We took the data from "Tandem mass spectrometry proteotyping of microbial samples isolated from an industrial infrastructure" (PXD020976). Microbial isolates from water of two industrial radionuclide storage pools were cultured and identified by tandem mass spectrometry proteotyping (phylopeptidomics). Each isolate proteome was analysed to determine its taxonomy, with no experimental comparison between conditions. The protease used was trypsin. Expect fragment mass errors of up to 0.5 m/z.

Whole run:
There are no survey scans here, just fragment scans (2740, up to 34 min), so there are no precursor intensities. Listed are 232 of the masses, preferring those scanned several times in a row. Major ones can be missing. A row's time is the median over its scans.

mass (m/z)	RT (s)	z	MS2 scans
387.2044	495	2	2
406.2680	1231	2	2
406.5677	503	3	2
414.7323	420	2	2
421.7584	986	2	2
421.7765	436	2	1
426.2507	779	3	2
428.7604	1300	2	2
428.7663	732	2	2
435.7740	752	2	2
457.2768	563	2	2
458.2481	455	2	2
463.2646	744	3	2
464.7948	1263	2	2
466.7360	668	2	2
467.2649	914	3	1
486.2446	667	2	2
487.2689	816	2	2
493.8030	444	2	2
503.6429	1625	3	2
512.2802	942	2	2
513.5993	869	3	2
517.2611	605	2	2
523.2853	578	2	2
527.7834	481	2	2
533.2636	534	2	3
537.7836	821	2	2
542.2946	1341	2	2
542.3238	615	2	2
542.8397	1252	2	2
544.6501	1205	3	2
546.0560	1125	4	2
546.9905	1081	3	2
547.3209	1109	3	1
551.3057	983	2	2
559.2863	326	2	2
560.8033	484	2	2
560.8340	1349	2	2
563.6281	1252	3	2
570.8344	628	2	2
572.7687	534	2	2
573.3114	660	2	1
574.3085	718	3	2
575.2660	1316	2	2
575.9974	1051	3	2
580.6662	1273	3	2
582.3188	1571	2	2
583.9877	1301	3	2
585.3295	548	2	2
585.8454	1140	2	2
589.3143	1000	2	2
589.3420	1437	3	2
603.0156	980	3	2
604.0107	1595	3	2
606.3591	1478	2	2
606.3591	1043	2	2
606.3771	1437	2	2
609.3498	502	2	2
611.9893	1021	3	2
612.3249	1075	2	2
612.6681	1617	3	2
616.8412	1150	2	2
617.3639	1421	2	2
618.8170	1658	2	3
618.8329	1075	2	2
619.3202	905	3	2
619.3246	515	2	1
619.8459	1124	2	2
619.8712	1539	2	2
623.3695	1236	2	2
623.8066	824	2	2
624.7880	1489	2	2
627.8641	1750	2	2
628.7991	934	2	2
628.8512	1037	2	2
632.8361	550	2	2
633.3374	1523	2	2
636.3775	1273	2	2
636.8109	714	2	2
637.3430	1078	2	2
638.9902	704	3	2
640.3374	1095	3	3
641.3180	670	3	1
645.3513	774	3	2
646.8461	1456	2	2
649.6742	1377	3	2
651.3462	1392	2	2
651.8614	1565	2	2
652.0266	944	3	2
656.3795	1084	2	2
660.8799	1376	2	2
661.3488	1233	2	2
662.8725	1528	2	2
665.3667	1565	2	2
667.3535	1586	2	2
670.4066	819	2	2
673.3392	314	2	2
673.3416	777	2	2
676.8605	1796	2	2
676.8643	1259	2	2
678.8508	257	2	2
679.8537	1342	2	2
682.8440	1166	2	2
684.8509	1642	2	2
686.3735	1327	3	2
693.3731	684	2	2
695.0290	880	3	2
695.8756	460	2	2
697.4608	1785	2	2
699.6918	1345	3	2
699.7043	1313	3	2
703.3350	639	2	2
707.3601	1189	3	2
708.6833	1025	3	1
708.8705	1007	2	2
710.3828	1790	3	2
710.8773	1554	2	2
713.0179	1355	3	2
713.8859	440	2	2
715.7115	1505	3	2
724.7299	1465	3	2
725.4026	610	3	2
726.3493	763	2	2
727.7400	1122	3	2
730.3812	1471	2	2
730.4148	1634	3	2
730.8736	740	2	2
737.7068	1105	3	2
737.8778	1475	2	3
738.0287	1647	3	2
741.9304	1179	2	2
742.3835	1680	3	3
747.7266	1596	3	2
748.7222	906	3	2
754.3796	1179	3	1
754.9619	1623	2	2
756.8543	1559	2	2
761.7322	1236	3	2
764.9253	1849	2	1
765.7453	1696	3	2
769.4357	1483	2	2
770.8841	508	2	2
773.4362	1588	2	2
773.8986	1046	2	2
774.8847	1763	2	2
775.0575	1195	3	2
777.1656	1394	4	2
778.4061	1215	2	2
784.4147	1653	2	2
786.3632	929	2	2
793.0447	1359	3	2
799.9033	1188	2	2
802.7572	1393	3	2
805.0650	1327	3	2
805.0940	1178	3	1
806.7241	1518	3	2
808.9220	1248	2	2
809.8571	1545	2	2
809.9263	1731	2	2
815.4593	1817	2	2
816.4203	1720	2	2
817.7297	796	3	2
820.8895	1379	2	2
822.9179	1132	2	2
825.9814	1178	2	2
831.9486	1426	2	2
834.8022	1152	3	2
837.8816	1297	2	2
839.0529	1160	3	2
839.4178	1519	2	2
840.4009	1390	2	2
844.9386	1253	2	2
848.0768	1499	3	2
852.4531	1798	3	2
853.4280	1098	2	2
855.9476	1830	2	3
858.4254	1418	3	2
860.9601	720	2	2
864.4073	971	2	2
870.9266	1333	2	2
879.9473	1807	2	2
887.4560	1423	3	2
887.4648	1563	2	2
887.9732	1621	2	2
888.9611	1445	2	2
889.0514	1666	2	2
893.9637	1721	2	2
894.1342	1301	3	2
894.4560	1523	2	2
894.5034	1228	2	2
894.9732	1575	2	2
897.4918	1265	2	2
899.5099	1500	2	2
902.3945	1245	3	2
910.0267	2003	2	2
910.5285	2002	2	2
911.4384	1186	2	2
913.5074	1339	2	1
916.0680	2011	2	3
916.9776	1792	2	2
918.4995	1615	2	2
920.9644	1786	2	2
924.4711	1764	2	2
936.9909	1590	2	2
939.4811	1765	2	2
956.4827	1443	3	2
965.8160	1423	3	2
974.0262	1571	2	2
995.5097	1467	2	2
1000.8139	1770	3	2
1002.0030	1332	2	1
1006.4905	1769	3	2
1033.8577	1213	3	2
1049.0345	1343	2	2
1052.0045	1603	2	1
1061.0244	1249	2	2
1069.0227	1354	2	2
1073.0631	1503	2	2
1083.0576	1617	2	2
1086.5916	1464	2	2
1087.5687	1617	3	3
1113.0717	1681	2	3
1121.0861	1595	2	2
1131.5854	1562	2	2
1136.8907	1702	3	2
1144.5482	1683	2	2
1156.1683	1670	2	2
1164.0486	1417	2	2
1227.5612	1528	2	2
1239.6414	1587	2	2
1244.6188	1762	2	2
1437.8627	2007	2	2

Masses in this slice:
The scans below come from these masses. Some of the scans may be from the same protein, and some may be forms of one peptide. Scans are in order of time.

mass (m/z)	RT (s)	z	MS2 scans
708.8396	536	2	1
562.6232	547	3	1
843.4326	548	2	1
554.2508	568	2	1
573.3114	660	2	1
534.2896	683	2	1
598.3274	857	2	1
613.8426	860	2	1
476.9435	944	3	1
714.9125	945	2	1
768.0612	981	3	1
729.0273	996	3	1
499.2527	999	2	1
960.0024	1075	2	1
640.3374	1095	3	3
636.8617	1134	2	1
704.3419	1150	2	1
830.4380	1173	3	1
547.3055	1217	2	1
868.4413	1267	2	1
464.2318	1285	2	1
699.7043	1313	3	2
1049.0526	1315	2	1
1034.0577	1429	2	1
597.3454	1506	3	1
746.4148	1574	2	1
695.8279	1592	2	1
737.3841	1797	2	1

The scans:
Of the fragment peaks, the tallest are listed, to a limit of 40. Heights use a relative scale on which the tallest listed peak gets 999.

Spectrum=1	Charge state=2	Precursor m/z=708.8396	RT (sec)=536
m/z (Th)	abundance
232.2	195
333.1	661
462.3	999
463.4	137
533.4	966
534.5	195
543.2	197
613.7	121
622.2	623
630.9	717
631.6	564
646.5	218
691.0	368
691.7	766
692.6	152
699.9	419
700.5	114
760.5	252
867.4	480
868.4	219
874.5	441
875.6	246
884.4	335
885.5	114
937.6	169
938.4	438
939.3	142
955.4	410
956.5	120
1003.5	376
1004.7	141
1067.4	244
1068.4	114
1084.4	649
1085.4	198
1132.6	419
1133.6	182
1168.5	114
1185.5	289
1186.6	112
Marked peaks: {"232.2": "y2 +GR", "333.1": "y3 +T", "462.3": "y4 +E", "533.4": "y5 +A", "646.5": "y6 +L", "760.5": "y7 +N", "874.5": "y8 +N", "1003.5": "y9 +E", "1132.6": "y10 +E", "630.9": "y11²⁺ +Q", "543.2": "b5", "884.4": "b8 +NNL", "955.4": "b9 +A", "1084.4": "b10 +E", "1185.5": "b11 +T", "937.6": "b9-H2O", "1067.4": "b10-NH3", "1168.5": "b11-NH3", "699.9": "precursor-H2O²⁺", "463.4": "y4 M+1", "534.5": "y5 M+1", "875.6": "y8 M+1", "885.5": "b8 M+1", "956.5": "b9 M+1", "1004.7": "y9 M+1", "1068.4": "b10-NH3 M+1", "1085.4": "b10 M+1", "1133.6": "y10 M+1", "1186.6": "b11 M+1"}
Candidate: GVQEENNLAETGR
Certainty: 99%
Protein: ATP synthase subunit alpha (LEL_02082, A0A168L0H4, Akanthomyces lecanii)

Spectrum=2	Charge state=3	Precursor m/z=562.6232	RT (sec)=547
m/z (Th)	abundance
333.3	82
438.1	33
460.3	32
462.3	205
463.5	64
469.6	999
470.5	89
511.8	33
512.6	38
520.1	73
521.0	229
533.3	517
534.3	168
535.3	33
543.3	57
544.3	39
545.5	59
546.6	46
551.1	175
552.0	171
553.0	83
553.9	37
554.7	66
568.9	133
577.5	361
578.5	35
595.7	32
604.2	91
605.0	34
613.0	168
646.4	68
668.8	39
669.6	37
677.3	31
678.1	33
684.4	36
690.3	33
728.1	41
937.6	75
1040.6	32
Against scan 1, the neutral mass is about 269.18 Da heavier. Recurring here: that scan's y3, y4, y5 and y6.
Marked peaks: {"333.3": "y3 +TGR", "462.3": "y4 +E", "533.3": "y5 +A", "646.4": "y6 +L", "1040.6": "b9", "521.0": "b9²⁺", "577.5": "b10²⁺ +L", "613.0": "b11²⁺ +A", "728.1": "b13²⁺ +ET", "511.8": "b9-H2O²⁺", "604.2": "b11-H2O²⁺ or b11-NH3²⁺", "463.5": "y4 M+1", "534.3": "y5 M+1"}
Candidate: IRGVQEENNLAETGR
Certainty: 99%
Protein: ATP synthase subunit alpha (LEL_02082, A0A168L0H4, Akanthomyces lecanii)

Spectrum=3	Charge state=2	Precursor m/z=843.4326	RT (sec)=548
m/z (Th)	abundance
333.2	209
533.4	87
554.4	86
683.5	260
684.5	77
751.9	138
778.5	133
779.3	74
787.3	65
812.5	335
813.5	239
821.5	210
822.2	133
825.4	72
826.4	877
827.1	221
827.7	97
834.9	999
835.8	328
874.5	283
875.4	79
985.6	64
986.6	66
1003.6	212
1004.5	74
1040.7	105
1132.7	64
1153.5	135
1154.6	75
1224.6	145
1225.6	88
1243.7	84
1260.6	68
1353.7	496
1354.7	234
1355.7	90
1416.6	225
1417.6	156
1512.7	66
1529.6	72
Same neutral mass as scan 2, at another charge and at about the same time. Recurring here: scan 2's b9, y3 and y5.
Marked peaks: {"333.2": "y3 +TGR", "533.4": "y5 +AE", "874.5": "y8 +NNL", "1003.6": "y9 +E", "1132.7": "y10 +E", "1260.6": "y11 +Q", "1416.6": "y13 +GV", "787.3": "y14²⁺ +R", "554.4": "b5", "683.5": "b6 +E", "812.5": "b7 +E", "1040.7": "b9 +NN", "1153.5": "b10 +L", "1224.6": "b11 +A", "1353.7": "b12 +E", "985.6": "y9-H2O", "986.6": "y9-NH3", "1243.7": "y11-NH3", "834.9": "precursor-H2O²⁺", "684.5": "b6 M+1", "875.4": "y8 M+1", "1004.5": "y9 M+1", "1154.6": "b10 M+1", "1225.6": "b11 M+1", "1354.7": "b12 M+1", "1417.6": "y13 M+1"}
Candidate: IRGVQEENNLAETGR
Certainty: 99%
Protein: ATP synthase subunit alpha (LEL_02082, A0A168L0H4, Akanthomyces lecanii)

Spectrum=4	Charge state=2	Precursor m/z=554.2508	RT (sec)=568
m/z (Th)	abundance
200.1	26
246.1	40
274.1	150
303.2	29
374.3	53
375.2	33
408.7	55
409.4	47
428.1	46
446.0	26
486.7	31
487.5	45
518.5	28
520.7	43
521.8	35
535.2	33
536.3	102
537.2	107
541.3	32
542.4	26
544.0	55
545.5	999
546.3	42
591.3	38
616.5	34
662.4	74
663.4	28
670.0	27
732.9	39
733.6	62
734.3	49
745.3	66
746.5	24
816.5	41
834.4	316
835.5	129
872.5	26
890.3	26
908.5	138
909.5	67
Marked peaks: {"591.3": "y5", "662.4": "y6 +A", "834.4": "y8 +TA", "274.1": "b2 +SW", "890.3": "b8", "200.1": "y2-H2O", "816.5": "y8-H2O", "428.1": "b4-H2O", "872.5": "b8-H2O", "246.1": "a2", "545.5": "precursor-H2O²⁺", "663.4": "y6 M+1", "835.5": "y8 M+1"}
Candidate: SWTAAEEDAK
Certainty: 99%
Protein: Spermidine synthase (LEL_08421, A0A168DHY8, Akanthomyces lecanii)

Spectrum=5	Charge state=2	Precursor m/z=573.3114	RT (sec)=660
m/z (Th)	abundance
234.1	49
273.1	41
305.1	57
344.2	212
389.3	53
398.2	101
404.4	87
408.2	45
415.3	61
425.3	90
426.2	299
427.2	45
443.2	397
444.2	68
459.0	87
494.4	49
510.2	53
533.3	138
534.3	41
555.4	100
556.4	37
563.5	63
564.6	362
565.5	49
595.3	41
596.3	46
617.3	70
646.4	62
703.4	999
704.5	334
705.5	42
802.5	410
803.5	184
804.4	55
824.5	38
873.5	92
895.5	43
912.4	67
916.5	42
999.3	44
Marked peaks: {"234.1": "y2 +SK", "305.1": "y3 +A", "404.4": "y4 +V", "533.3": "y5 +E", "646.4": "y6 +L", "703.4": "y7 +G", "802.5": "y8 +V", "873.5": "y9 +A", "494.4": "y10²⁺ +N", "273.1": "b3 +TGN", "344.2": "b4 +A", "443.2": "b5 +V", "912.4": "b10", "425.3": "b5-H2O", "426.2": "b5-NH3", "595.3": "b7-H2O", "596.3": "b7-NH3", "824.5": "b9-NH3", "895.5": "b10-NH3", "415.3": "a5", "564.6": "precursor-H2O²⁺", "427.2": "b5-NH3 M+1", "444.2": "b5 M+1", "534.3": "y5 M+1", "704.5": "y7 M+1", "803.5": "y8 M+1"}
Candidate: TGNAVGLEVASK
Certainty: 99%
Protein: Mitochondrial outer membrane protein porin (LEL_08457, A0A168DJ14, Akanthomyces lecanii)

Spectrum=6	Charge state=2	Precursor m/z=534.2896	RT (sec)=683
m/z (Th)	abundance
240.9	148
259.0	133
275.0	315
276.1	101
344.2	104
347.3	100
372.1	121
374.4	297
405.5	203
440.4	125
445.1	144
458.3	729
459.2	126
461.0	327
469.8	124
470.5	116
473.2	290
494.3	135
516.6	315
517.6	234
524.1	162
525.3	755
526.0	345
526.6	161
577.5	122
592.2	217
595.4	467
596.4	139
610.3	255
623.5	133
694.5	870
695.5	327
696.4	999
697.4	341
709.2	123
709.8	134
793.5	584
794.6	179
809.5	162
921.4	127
Marked peaks: {"458.3": "y4", "595.4": "y5 +H", "696.4": "y6 +T", "809.5": "y7 +I", "405.5": "y7²⁺", "469.8": "y8²⁺ +E", "259.0": "b2 +(+42.01)-SE", "372.1": "b3 +I", "473.2": "b4 +T", "610.3": "b5 +H", "921.4": "b8 +PTI", "592.2": "b5-H2O", "344.2": "a3 or y3-NH3", "525.3": "precursor-H2O²⁺", "459.2": "y4 M+1", "596.4": "y5 M+1", "697.4": "y6 M+1"}
Candidate: (+42.01)-SEITHPTIK
Certainty: 99%
Protein: Spermidine synthase (LEL_08421, A0A168DHY8, Akanthomyces lecanii)

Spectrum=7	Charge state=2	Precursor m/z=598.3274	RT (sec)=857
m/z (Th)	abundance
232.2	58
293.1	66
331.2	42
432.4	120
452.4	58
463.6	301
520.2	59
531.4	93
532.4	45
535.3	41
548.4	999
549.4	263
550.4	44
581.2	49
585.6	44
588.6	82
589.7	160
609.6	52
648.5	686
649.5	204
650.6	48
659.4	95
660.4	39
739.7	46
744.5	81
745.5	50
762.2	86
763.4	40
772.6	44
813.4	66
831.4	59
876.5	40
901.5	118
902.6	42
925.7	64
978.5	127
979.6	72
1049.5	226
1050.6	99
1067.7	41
Marked peaks: {"452.4": "y4", "648.5": "y6 +PV", "876.5": "y8 +ID", "548.4": "b4", "744.5": "b6 +PV", "831.4": "b7 +S", "978.5": "b8 +F", "1049.5": "b9 +A", "531.4": "b4-NH3", "813.4": "b7-H2O", "520.2": "a4", "589.7": "precursor-H2O²⁺", "532.4": "b4-NH3 M+1", "549.4": "b4 M+1", "649.5": "y6 M+1", "979.6": "b8 M+1", "1050.6": "b9 M+1"}
Candidate: YRIDPVSFAK
Certainty: 99%
Protein: Mitochondrial outer membrane protein porin (LEL_08457, A0A168DJ14, Akanthomyces lecanii)

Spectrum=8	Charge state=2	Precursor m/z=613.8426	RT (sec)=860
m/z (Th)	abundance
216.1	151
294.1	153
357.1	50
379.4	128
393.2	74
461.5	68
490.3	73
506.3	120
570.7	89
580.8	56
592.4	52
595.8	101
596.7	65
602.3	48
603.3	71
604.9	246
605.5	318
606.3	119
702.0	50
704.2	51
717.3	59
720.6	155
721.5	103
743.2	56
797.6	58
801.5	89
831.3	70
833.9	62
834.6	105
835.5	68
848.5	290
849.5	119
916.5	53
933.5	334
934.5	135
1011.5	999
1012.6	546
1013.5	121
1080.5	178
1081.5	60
Marked peaks: {"294.1": "y2 +FK", "393.2": "y3 +V", "506.3": "y4 +L", "720.6": "y6 +DV", "848.5": "y7 +Q", "1011.5": "y8 +Y", "570.7": "y9²⁺ +K", "216.1": "b2 +SK", "379.4": "b3 +Y", "933.5": "b8", "1080.5": "b9 +F", "490.3": "b4-NH3", "704.2": "b6-NH3", "916.5": "b8-NH3", "604.9": "precursor-H2O²⁺", "849.5": "y7 M+1", "934.5": "b8 M+1", "1012.6": "y8 M+1", "1081.5": "b9 M+1"}
Candidate: SKYQDVLVFK
Certainty: 99%
Protein: Spermidine synthase (LEL_08421, A0A168DHY8, Akanthomyces lecanii)

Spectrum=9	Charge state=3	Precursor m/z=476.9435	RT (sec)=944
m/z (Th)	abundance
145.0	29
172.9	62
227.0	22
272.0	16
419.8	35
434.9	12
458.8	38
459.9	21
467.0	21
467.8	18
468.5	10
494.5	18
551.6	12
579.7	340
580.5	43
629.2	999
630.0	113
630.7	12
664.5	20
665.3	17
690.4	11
Marked peaks: {"579.7": "y10²⁺", "629.2": "y11²⁺ +V", "419.8": "y11³⁺", "664.5": "y12²⁺ +A", "172.9": "b2 +TA", "145.0": "a2"}
Candidate: TAVGLDTILNQKR
Certainty: 90%
Protein: ATP synthase subunit alpha (LEL_02082, A0A168L0H4, Akanthomyces lecanii)

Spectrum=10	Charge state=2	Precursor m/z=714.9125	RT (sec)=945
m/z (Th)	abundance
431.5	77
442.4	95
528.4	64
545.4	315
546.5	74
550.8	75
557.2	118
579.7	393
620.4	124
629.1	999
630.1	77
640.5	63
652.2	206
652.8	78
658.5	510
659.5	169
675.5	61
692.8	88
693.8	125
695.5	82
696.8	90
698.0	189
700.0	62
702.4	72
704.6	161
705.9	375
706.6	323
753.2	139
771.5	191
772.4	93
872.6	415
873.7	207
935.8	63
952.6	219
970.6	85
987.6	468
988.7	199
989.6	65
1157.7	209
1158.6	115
Marked peaks: {"431.5": "y3 +QKR", "545.4": "y4 +N", "658.5": "y5 +L", "872.6": "y7 +TI", "987.6": "y8 +D", "550.8": "y9²⁺ +L", "1157.7": "y10 +G", "579.7": "y10²⁺", "629.1": "y11²⁺ +V", "442.4": "b5", "528.4": "y4-NH3", "771.5": "b8 or y6", "970.6": "y8-NH3 or a10", "705.9": "precursor-H2O²⁺", "546.5": "y4 M+1", "659.5": "y5 M+1", "873.7": "y7 M+1", "988.7": "y8 M+1", "1158.6": "y10 M+1"}
Candidate: TAVGLDTILNQKR
Certainty: 99%
Protein: ATP synthase subunit alpha (LEL_02082, A0A168L0H4, Akanthomyces lecanii)

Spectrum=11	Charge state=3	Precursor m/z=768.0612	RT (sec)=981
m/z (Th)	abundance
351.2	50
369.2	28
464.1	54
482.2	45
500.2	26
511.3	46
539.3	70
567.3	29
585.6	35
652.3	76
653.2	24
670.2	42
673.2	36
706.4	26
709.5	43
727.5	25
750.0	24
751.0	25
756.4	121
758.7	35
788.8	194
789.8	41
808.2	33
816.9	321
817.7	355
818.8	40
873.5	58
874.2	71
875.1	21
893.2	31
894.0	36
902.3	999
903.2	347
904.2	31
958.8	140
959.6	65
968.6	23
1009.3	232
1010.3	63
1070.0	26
Marked peaks: {"788.8": "y14²⁺", "816.9": "y15²⁺ +G", "873.5": "y16²⁺ +L", "902.3": "y17²⁺ +G", "958.8": "y18²⁺ +L", "1009.3": "y19²⁺ +T", "500.2": "b5", "670.2": "b7 +GL", "727.5": "b8 +G", "369.2": "b4-H2O", "652.3": "b7-H2O", "709.5": "b8-H2O", "756.4": "a9", "653.2": "b7-H2O M+1"}
Candidate: EGVTLGLGGSFDTQKLDQATHK
Certainty: 90%
Protein: Mitochondrial outer membrane protein porin (LEL_08457, A0A168DJ14, Akanthomyces lecanii)

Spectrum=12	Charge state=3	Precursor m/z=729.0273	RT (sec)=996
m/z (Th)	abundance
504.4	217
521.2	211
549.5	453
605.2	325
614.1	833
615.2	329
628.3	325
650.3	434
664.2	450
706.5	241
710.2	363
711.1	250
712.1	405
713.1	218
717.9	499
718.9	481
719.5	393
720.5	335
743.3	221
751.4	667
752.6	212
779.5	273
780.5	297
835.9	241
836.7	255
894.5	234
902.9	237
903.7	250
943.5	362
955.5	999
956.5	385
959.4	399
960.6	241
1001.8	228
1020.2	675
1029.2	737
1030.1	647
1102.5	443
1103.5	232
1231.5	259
Marked peaks: no assignments
Candidate: no confident match

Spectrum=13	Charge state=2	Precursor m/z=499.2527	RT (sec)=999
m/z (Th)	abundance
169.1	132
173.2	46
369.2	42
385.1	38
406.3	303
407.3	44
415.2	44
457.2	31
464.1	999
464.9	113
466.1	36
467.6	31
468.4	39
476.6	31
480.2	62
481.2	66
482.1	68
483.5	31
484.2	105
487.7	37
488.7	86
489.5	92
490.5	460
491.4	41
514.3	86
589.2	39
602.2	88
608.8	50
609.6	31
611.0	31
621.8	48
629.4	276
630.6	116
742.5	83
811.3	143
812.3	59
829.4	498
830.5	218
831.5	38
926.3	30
Marked peaks: {"457.2": "y3 +YFK", "514.3": "y4 +G", "629.4": "y5 +D", "742.5": "y6 +L", "829.4": "y7 +S", "415.2": "y7²⁺", "464.1": "y8²⁺ +P", "169.1": "b2 +AP", "369.2": "b4 +SL", "484.2": "b5 +D", "811.3": "y7-H2O", "406.3": "y7-H2O²⁺", "490.5": "precursor-H2O²⁺", "830.5": "y7 M+1"}
Candidate: APSLDGYFK
Certainty: 99%
Protein: Glutamate carboxypeptidase (LEL_04700, A0A168HJZ0, Akanthomyces lecanii)

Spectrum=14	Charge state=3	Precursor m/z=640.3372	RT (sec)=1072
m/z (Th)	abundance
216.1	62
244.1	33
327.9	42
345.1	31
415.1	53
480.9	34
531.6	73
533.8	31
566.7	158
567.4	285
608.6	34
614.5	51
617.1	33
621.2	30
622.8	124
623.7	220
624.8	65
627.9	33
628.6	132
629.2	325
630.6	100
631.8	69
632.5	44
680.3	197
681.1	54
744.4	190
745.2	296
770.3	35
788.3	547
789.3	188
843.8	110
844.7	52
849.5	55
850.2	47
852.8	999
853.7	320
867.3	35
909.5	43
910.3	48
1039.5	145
Marked peaks: {"531.6": "y10²⁺", "566.7": "y11²⁺ +A", "623.7": "y12²⁺ +L", "680.3": "y13²⁺ +L", "744.4": "y14²⁺ +E", "788.3": "y15²⁺ +S", "852.8": "y16²⁺ +E", "909.5": "y17²⁺ +N", "345.1": "b3 +TNE", "614.5": "y12-H2O²⁺", "415.1": "b4-NH3", "770.3": "b7-NH3", "843.8": "b16²⁺ or y16-H2O²⁺"}
Candidate: TNESELLATIDKEGALSK
Certainty: 99%
Protein: ATP synthase subunit alpha (LEL_02082, A0A168L0H4, Akanthomyces lecanii)

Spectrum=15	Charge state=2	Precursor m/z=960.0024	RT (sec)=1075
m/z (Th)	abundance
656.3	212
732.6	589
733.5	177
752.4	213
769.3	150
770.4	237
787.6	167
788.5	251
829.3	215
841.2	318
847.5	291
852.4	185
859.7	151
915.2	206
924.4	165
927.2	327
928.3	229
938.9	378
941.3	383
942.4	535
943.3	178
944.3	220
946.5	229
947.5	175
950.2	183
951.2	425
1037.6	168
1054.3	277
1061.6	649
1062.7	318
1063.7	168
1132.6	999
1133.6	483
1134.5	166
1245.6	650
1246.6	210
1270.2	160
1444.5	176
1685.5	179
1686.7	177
Marked peaks: {"732.6": "y7", "847.5": "y8 +D", "1061.6": "y10 +TI", "1132.6": "y11 +A", "1245.6": "y12 +L", "852.4": "y16²⁺", "656.3": "b6-H2O", "769.3": "b7-H2O", "770.4": "b7-NH3", "942.4": "b9-NH3", "951.2": "precursor-H2O²⁺", "733.5": "y7 M+1", "943.3": "b9-NH3 M+1", "1062.7": "y10 M+1", "1133.6": "y11 M+1", "1246.6": "y12 M+1"}
Candidate: TNESELLATIDKEGALSK
Certainty: 90%
Protein: ATP synthase subunit alpha (LEL_02082, A0A168L0H4, Akanthomyces lecanii)

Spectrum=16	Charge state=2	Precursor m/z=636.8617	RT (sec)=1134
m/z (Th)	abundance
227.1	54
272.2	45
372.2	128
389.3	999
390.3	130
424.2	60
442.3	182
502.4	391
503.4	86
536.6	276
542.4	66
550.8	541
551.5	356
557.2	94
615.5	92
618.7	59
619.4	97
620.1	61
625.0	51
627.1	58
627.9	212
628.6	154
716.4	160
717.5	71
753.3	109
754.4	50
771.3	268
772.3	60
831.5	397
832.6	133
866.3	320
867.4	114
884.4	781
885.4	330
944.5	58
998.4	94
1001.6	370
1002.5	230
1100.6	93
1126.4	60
Compared with scan 10, this peptide measures about 156.10 Da lighter. Shared peaks include that scan's b5. Shifted by that mass: scan 10's y4 to 389.3 (y3 here), y5 to 502.4 (y4 here), y7 to 716.4 (y6 here), y8 to 831.5 (y7 here), y10 to 1001.6 (y9 here).
Marked peaks: {"389.3": "y3 +NQK", "502.4": "y4 +L", "615.5": "y5 +I", "716.4": "y6 +T", "831.5": "y7 +D", "944.5": "y8 +L", "1001.6": "y9 +G", "1100.6": "y10 +V", "550.8": "y10²⁺", "272.2": "b3 +TAV", "442.3": "b5 +GL", "557.2": "b6 +D", "771.3": "b8 +TI", "884.4": "b9 +L", "998.4": "b10 +N", "1126.4": "b11 +Q", "372.2": "y3-NH3", "424.2": "b5-H2O", "753.3": "b8-H2O", "866.3": "b9-H2O", "627.9": "precursor-H2O²⁺", "390.3": "y3 M+1", "503.4": "y4 M+1", "717.5": "y6 M+1", "754.4": "b8-H2O M+1", "772.3": "b8 M+1", "832.6": "y7 M+1", "867.4": "b9-H2O M+1", "885.4": "b9 M+1", "1002.5": "y9 M+1"}
Candidate: TAVGLDTILNQK
Certainty: 99%
Protein: ATP synthase subunit alpha (LEL_02082, A0A168L0H4, Akanthomyces lecanii)

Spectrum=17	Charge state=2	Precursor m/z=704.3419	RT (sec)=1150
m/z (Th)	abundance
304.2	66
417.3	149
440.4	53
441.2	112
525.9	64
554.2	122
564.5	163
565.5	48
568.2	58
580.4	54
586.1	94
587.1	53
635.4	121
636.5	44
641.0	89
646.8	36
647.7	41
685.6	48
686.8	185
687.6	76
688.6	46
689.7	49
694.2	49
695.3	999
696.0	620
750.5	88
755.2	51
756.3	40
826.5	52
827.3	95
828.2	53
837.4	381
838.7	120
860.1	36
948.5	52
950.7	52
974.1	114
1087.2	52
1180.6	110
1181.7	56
Marked peaks: {"304.2": "y2 +ER", "417.3": "y3 +I", "564.5": "y4 +F", "635.4": "y5 +A", "750.5": "y6 +D", "837.4": "y7 +S", "950.7": "y8 +L", "1180.6": "y10 +DD", "440.4": "b4-H2O", "441.2": "b4-NH3", "554.2": "b5-NH3", "826.5": "b8-H2O", "827.3": "b8-NH3", "695.3": "precursor-H2O²⁺", "565.5": "y4 M+1", "636.5": "y5 M+1", "828.2": "b8-NH3 M+1", "1181.7": "y10 M+1"}
Candidate: QVDDLSDAFIER
Certainty: 99%
Protein: Glutamate carboxypeptidase (LEL_04700, A0A168HJZ0, Akanthomyces lecanii)

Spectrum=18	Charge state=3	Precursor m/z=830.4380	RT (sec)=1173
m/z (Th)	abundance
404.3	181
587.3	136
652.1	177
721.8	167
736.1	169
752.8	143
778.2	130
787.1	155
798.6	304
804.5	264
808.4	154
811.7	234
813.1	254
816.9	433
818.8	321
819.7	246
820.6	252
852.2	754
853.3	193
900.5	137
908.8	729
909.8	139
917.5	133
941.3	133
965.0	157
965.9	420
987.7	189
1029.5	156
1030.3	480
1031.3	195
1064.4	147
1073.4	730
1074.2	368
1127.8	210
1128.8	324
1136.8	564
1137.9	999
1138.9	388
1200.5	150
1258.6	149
Compared with scan 14, the neutral mass is about 570.30 Da heavier. Moved by the same mass, divided by the ion's charge: scan 14's y10²⁺ to 816.9 (y15²⁺ here), y11²⁺ to 852.2 (y16²⁺ here), y12²⁺ to 908.8 (y17²⁺ here), y13²⁺ to 965.0 (y18²⁺ here), y14²⁺ to 1029.5 (y19²⁺ here).
Marked peaks: {"804.5": "y7", "917.5": "y8 +L", "652.1": "y12²⁺", "816.9": "y15²⁺ +TID", "852.2": "y16²⁺ +A", "908.8": "y17²⁺ +L", "965.0": "y18²⁺ +L", "1029.5": "y19²⁺ +E", "1073.4": "y20²⁺ +S", "1137.9": "y21²⁺ +E", "787.1": "b15²⁺", "1136.8": "b21²⁺", "900.5": "y8-NH3", "1127.8": "b21-H2O²⁺", "404.3": "a4"}
Candidate: TNESELLATIDKEGALSKELEAK
Certainty: 99%
Protein: ATP synthase subunit alpha (LEL_02082, A0A168L0H4, Akanthomyces lecanii)

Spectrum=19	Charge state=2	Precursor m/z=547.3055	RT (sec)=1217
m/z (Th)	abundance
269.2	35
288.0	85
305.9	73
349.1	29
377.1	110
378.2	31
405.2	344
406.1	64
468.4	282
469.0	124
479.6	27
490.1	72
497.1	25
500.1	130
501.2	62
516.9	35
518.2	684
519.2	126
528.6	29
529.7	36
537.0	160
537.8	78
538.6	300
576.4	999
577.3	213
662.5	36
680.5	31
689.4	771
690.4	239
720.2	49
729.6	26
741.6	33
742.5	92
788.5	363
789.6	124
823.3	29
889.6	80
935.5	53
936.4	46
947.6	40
Marked peaks: {"576.4": "y5", "689.4": "y6 +L", "788.5": "y7 +V", "935.5": "y8 +F", "468.4": "y8²⁺", "305.9": "b3 +ASF", "405.2": "b4 +V", "518.2": "b5 +L", "947.6": "b9", "288.0": "b3-H2O", "500.1": "b5-H2O", "377.1": "a4", "538.6": "precursor-H2O²⁺", "406.1": "b4 M+1", "519.2": "b5 M+1", "577.3": "y5 M+1", "690.4": "y6 M+1", "789.6": "y7 M+1"}
Candidate: ASFVLPNFAK
Certainty: 99%
Protein: Spermidine synthase (LEL_08421, A0A168DHY8, Akanthomyces lecanii)

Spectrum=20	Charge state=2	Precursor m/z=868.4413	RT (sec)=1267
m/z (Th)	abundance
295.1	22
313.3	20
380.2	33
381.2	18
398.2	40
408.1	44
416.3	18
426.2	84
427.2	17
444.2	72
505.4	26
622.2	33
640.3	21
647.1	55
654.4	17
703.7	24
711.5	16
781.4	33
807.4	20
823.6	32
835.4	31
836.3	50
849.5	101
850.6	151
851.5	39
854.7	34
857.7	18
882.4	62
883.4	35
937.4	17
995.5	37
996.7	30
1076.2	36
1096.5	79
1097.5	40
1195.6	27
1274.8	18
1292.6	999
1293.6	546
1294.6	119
Marked peaks: {"505.4": "y5", "781.4": "y7 +FE", "882.4": "y8 +T", "995.5": "y9 +L", "1096.5": "y10 +T", "1195.6": "y11 +V", "1292.6": "y12 +P", "647.1": "y12²⁺", "444.2": "b5", "640.3": "b7 +PV", "426.2": "b5-H2O", "622.2": "b7-H2O", "836.3": "b9-H2O", "883.4": "y8 M+1", "1097.5": "y10 M+1", "1293.6": "y12 M+1"}
Candidate: EGGSIPVTLTFEEATGK
Certainty: 99%
Protein: Glutamate carboxypeptidase (LEL_04700, A0A168HJZ0, Akanthomyces lecanii)

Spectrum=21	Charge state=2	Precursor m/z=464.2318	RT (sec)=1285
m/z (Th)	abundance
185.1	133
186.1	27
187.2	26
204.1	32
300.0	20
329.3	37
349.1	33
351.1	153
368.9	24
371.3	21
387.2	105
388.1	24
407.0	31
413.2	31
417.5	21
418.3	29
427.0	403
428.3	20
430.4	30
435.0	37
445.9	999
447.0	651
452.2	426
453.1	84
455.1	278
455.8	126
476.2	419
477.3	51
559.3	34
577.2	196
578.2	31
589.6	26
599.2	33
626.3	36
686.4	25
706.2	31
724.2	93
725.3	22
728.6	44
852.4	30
Marked peaks: {"204.1": "y2 +QG", "351.1": "y3 +F", "452.2": "y4 +T", "599.2": "y5 +F", "329.3": "b4", "476.2": "b5 +F", "577.2": "b6 +T", "724.2": "b7 +F", "852.4": "b8 +Q", "559.3": "b6-H2O", "455.1": "precursor-H2O²⁺", "453.1": "y4 M+1", "477.3": "b5 M+1", "578.2": "b6 M+1", "725.3": "b7 M+1"}
Candidate: LGASFTFQG
Certainty: 98%
Protein: Mitochondrial outer membrane protein porin (LEL_08457, A0A168DJ14, Akanthomyces lecanii)

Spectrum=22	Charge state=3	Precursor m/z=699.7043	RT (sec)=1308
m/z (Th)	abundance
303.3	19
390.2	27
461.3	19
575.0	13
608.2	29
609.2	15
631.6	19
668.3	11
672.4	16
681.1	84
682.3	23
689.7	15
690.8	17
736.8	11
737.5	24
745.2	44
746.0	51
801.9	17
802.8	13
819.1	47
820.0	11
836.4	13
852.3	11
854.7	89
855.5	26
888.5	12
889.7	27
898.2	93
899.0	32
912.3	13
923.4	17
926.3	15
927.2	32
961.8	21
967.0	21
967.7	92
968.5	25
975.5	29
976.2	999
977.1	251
Marked peaks: {"390.2": "y4", "608.2": "y6 +FA", "737.5": "y7 +E", "681.1": "b13²⁺", "819.1": "b15²⁺ +EF", "854.7": "b16²⁺ +A", "898.2": "b17²⁺ +S", "976.2": "b19²⁺ +GV", "967.0": "b19-H2O²⁺", "609.2": "y6 M+1"}
Candidate: VHGLANVQAEELVEFASGVK
Certainty: 99%
Protein: ATP synthase subunit alpha (LEL_02082, A0A168L0H4, Akanthomyces lecanii)

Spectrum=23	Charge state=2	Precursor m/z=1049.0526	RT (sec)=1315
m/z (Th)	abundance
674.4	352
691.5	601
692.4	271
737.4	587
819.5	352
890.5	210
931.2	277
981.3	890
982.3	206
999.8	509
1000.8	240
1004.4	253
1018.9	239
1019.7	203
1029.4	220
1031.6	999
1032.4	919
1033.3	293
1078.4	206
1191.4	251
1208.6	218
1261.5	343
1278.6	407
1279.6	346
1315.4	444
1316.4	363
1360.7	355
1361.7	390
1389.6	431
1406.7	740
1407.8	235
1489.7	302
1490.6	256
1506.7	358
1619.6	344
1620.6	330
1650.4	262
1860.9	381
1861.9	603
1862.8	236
Marked peaks: {"737.4": "y7", "1078.4": "y10 +ELV", "1278.6": "y12 +AE", "1406.7": "y13 +Q", "1619.6": "y15 +NV", "1860.9": "y18 +GLA", "931.2": "y18²⁺", "999.8": "y19²⁺ +H", "691.5": "b7", "819.5": "b8 +Q", "890.5": "b9 +A", "1261.5": "b12 +EEL", "1360.7": "b13 +V", "1489.7": "b14 +E", "674.4": "b7-NH3", "692.4": "b7 M+1", "1279.6": "y12 M+1", "1407.8": "y13 M+1", "1490.6": "b14 M+1", "1620.6": "y15 M+1"}
Candidate: VHGLANVQAEELVEFASGVK
Certainty: 99%
Protein: ATP synthase subunit alpha (LEL_02082, A0A168L0H4, Akanthomyces lecanii)

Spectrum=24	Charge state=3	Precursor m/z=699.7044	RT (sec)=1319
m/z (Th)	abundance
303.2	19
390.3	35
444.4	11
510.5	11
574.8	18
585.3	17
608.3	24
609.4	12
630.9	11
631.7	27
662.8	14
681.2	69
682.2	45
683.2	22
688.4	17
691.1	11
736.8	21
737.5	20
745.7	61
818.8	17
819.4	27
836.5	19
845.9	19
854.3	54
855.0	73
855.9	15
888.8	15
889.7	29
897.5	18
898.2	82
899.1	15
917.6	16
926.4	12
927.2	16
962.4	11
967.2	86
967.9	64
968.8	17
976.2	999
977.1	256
Same precursor as scan 22 and at about the same time. The peaks in common include that scan's b16²⁺, b17²⁺, b19²⁺, y4 and y6.
Marked peaks: {"390.3": "y4", "608.3": "y6 +FA", "745.7": "b14²⁺", "854.3": "b16²⁺ +FA", "898.2": "b17²⁺ +S", "976.2": "b19²⁺ +GV", "967.2": "b19-H2O²⁺", "609.4": "y6 M+1"}
Candidate: VHGLANVQAEELVEFASGVK
Certainty: 99%
Protein: ATP synthase subunit alpha (LEL_02082, A0A168L0H4, Akanthomyces lecanii)

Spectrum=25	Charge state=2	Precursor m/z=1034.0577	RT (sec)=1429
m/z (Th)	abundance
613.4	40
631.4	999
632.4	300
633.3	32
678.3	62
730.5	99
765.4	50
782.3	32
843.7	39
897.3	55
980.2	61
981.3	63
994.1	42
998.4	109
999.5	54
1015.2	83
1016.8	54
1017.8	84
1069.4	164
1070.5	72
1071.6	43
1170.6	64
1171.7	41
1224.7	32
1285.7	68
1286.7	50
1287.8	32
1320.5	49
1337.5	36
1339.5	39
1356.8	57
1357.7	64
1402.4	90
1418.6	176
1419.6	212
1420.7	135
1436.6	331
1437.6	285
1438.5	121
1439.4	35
Marked peaks: {"631.4": "y6", "730.5": "y7 +V", "1069.4": "y10 +PEL", "1170.6": "y11 +T", "1285.7": "y12 +D", "1356.8": "y13 +A", "782.3": "b8", "897.3": "b9 +D", "998.4": "b10 +T", "1224.7": "b12 +PE", "1337.5": "b13 +L", "1436.6": "b14 +V", "613.4": "y6-H2O", "1339.5": "y13-NH3", "765.4": "b8-NH3", "981.3": "b10-NH3", "1320.5": "b13-NH3", "1418.6": "b14-H2O", "1419.6": "b14-NH3", "632.4": "y6 M+1", "999.5": "b10 M+1", "1070.5": "y10 M+1", "1171.7": "y11 M+1", "1286.7": "y12 M+1", "1420.7": "b14-NH3 M+1", "1437.6": "b14 M+1"}
Candidate: ISIIGNLADTPELVPTNSGR
Certainty: 90%
Protein: Single-strand DNA-binding protein (LEL_04568, A0A168HGM6, Akanthomyces lecanii)

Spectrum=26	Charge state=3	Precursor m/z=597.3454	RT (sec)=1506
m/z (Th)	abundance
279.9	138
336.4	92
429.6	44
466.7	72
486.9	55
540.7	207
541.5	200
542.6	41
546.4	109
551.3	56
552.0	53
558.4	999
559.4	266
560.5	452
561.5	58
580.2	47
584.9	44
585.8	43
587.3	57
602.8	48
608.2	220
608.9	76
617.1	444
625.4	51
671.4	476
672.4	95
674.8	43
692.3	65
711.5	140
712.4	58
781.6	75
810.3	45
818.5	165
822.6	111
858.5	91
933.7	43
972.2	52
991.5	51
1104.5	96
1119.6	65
Marked peaks: {"558.4": "y6", "279.9": "y6²⁺", "671.4": "y7 +L", "336.4": "y7²⁺", "818.5": "y8 +F", "466.7": "y9²⁺ +N", "625.4": "y12²⁺ +GLF", "711.5": "b7", "858.5": "b8 +F", "486.9": "b9²⁺ +N", "1119.6": "b10 +F", "560.5": "b10²⁺", "617.1": "b11²⁺ +L", "822.6": "b16²⁺", "551.3": "b10-H2O²⁺", "540.7": "y10²⁺ or y15³⁺", "608.2": "b11-H2O²⁺ or b11-NH3²⁺", "559.4": "y6 M+1", "672.4": "y7 M+1", "712.4": "b7 M+1"}
Candidate: GLKLEGLFNFLPATAAK
Certainty: 99%
Protein: Mitochondrial outer membrane protein porin (LEL_08457, A0A168DJ14, Akanthomyces lecanii)

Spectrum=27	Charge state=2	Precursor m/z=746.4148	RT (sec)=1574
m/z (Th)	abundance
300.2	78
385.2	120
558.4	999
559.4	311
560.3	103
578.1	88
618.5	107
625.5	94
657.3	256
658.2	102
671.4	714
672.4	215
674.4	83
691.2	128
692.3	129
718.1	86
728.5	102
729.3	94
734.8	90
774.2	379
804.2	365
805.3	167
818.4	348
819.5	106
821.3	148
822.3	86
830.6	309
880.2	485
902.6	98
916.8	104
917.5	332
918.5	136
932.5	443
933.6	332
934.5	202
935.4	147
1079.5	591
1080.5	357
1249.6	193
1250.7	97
Relative to scan 26, this peptide measures about 298.20 Da lighter. The peaks in common include scan 26's y6, y7, y8 and y12²⁺. Moved by the same mass: that scan's b10 to 821.3 (b7 here).
Marked peaks: {"558.4": "y6", "671.4": "y7 +L", "818.4": "y8 +F", "932.5": "y9 +N", "1079.5": "y10 +F", "1249.6": "y12 +GL", "625.5": "y12²⁺", "300.2": "b3 +LEG", "674.4": "b6 +LFN", "821.3": "b7 +F", "657.3": "b6-NH3", "917.5": "b8-NH3", "385.2": "a4", "559.4": "y6 M+1", "658.2": "b6-NH3 M+1", "672.4": "y7 M+1", "819.5": "y8 M+1", "822.3": "b7 M+1", "918.5": "b8-NH3 M+1", "933.6": "y9 M+1", "1080.5": "y10 M+1", "1250.7": "y12 M+1"}
Candidate: LEGLFNFLPATAAK
Certainty: 99%
Protein: Mitochondrial outer membrane protein porin (LEL_08457, A0A168DJ14, Akanthomyces lecanii)

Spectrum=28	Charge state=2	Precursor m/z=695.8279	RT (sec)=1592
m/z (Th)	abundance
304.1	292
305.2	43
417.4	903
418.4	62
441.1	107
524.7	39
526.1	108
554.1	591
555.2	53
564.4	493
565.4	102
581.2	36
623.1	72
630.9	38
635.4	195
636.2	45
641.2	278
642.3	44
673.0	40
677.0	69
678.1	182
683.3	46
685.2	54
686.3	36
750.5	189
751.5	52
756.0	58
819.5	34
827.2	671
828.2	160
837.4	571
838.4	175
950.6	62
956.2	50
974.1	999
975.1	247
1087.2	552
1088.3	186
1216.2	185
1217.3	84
Compared with scan 17, this peptide measures about 17.03 Da lighter. The peaks in common include that scan's y2, y3, y4, y5, y6, y7 and y8.
Marked peaks: {"304.1": "y2 +ER", "417.4": "y3 +I", "564.4": "y4 +F", "635.4": "y5 +A", "750.5": "y6 +D", "837.4": "y7 +S", "950.6": "y8 +L", "441.1": "b4", "554.1": "b5 +L", "641.2": "b6 +S", "827.2": "b8 +DA", "974.1": "b9 +F", "1087.2": "b10 +I", "819.5": "y7-H2O", "623.1": "b6-H2O", "526.1": "a5", "418.4": "y3 M+1", "555.2": "b5 M+1", "565.4": "y4 M+1", "636.2": "y5 M+1", "642.3": "b6 M+1", "751.5": "y6 M+1", "828.2": "b8 M+1", "838.4": "y7 M+1", "975.1": "b9 M+1", "1088.3": "b10 M+1"}
Candidate: (-17.03)-QVDDLSDAFIER
Certainty: 99%
Protein: Glutamate carboxypeptidase (LEL_04700, A0A168HJZ0, Akanthomyces lecanii)

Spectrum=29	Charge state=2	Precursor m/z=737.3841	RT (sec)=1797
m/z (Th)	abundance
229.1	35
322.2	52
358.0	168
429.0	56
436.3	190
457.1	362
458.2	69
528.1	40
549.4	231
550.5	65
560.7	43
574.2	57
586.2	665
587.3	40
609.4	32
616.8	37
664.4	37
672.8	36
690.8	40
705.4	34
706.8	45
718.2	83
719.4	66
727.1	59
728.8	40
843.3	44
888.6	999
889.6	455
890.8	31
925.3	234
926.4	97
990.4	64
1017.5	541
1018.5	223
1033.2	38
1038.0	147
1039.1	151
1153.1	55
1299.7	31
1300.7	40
Marked peaks: {"322.2": "y2 +FR", "436.3": "y3 +N", "549.4": "y4 +L", "888.6": "y7 +PLE", "1017.5": "y8 +E", "672.8": "y11²⁺ +IDV", "358.0": "b3 +(+42.01)-SID", "457.1": "b4 +V", "586.2": "b5 +E", "925.3": "b8 +PLE", "1299.7": "b11 +LNF", "458.2": "b4 M+1", "550.5": "y4 M+1", "587.3": "b5 M+1", "889.6": "y7 M+1", "926.4": "b8 M+1", "1018.5": "y8 M+1"}
Candidate: (+42.01)-SIDVEPLELNFR
Certainty: 99%
Protein: MSP domain protein (LEL_09923, A0A168BH05, Akanthomyces lecanii)

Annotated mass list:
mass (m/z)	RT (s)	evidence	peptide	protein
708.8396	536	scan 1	GVQEENNLAETGR	ATP synthase subunit alpha (A0A168L0H4)
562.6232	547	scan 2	IRGVQEENNLAETGR	ATP synthase subunit alpha (A0A168L0H4)
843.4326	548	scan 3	IRGVQEENNLAETGR	ATP synthase subunit alpha (A0A168L0H4)
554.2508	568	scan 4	SWTAAEEDAK	Spermidine synthase (A0A168DHY8)
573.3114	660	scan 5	TGNAVGLEVASK	Mitochondrial outer membrane protein porin (A0A168DJ14)
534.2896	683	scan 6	(+42.01)-SEITHPTIK	Spermidine synthase (A0A168DHY8)
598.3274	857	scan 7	YRIDPVSFAK	Mitochondrial outer membrane protein porin (A0A168DJ14)
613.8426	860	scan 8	SKYQDVLVFK	Spermidine synthase (A0A168DHY8)
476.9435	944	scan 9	TAVGLDTILNQKR	ATP synthase subunit alpha (A0A168L0H4)
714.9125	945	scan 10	TAVGLDTILNQKR	ATP synthase subunit alpha (A0A168L0H4)
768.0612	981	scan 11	EGVTLGLGGSFDTQKLDQATHK	Mitochondrial outer membrane protein porin (A0A168DJ14)
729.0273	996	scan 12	unlabelled	-
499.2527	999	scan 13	APSLDGYFK	Glutamate carboxypeptidase (A0A168HJZ0)
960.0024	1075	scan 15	TNESELLATIDKEGALSK	ATP synthase subunit alpha (A0A168L0H4)
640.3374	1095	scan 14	TNESELLATIDKEGALSK	ATP synthase subunit alpha (A0A168L0H4)
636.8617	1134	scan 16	TAVGLDTILNQK	ATP synthase subunit alpha (A0A168L0H4)
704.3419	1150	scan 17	QVDDLSDAFIER	Glutamate carboxypeptidase (A0A168HJZ0)
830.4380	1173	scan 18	TNESELLATIDKEGALSKELEAK	ATP synthase subunit alpha (A0A168L0H4)
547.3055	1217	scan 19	ASFVLPNFAK	Spermidine synthase (A0A168DHY8)
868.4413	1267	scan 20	EGGSIPVTLTFEEATGK	Glutamate carboxypeptidase (A0A168HJZ0)
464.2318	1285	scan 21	LGASFTFQG	Mitochondrial outer membrane protein porin (A0A168DJ14)
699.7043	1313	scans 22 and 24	VHGLANVQAEELVEFASGVK	ATP synthase subunit alpha (A0A168L0H4)
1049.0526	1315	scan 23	VHGLANVQAEELVEFASGVK	ATP synthase subunit alpha (A0A168L0H4)
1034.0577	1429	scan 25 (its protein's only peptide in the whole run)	ISIIGNLADTPELVPTNSGR	Single-strand DNA-binding protein (A0A168HGM6) (rests on one peptide)
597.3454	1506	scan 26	GLKLEGLFNFLPATAAK	Mitochondrial outer membrane protein porin (A0A168DJ14)
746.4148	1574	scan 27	LEGLFNFLPATAAK	Mitochondrial outer membrane protein porin (A0A168DJ14)
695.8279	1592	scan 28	(-17.03)-QVDDLSDAFIER	Glutamate carboxypeptidase (A0A168HJZ0)
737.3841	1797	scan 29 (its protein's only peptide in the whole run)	(+42.01)-SIDVEPLELNFR	MSP domain protein (A0A168BH05) (rests on one peptide)

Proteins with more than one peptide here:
- Scans 1, 2, 3, 9, 10, 14, 15, 16, 18, 22, 23 and 24: 7 peptides of ATP synthase subunit alpha (LEL_02082, A0A168L0H4, Akanthomyces lecanii). These scans cover residues 57-71, 82-101, 217-229 and 515-537 of its 551 residues.
- Scans 4, 6, 8 and 19: 4 peptides of Spermidine synthase (LEL_08421, A0A168DHY8, Akanthomyces lecanii). These scans cover residues 2-10, 39-48, 259-268 and 279-288 of its 292 residues.
- Scans 5, 7, 11, 21, 26 and 27: 6 peptides of Mitochondrial outer membrane protein porin (LEL_08457, A0A168DJ14, Akanthomyces lecanii). These scans cover residues 93-109, 213-234 and 253-283 of its 283 residues.
- Scans 13, 17, 20 and 28: 3 peptides of Glutamate carboxypeptidase (LEL_04700, A0A168HJZ0, Akanthomyces lecanii). These scans cover residues 2-22 and 414-430 of its 476 residues.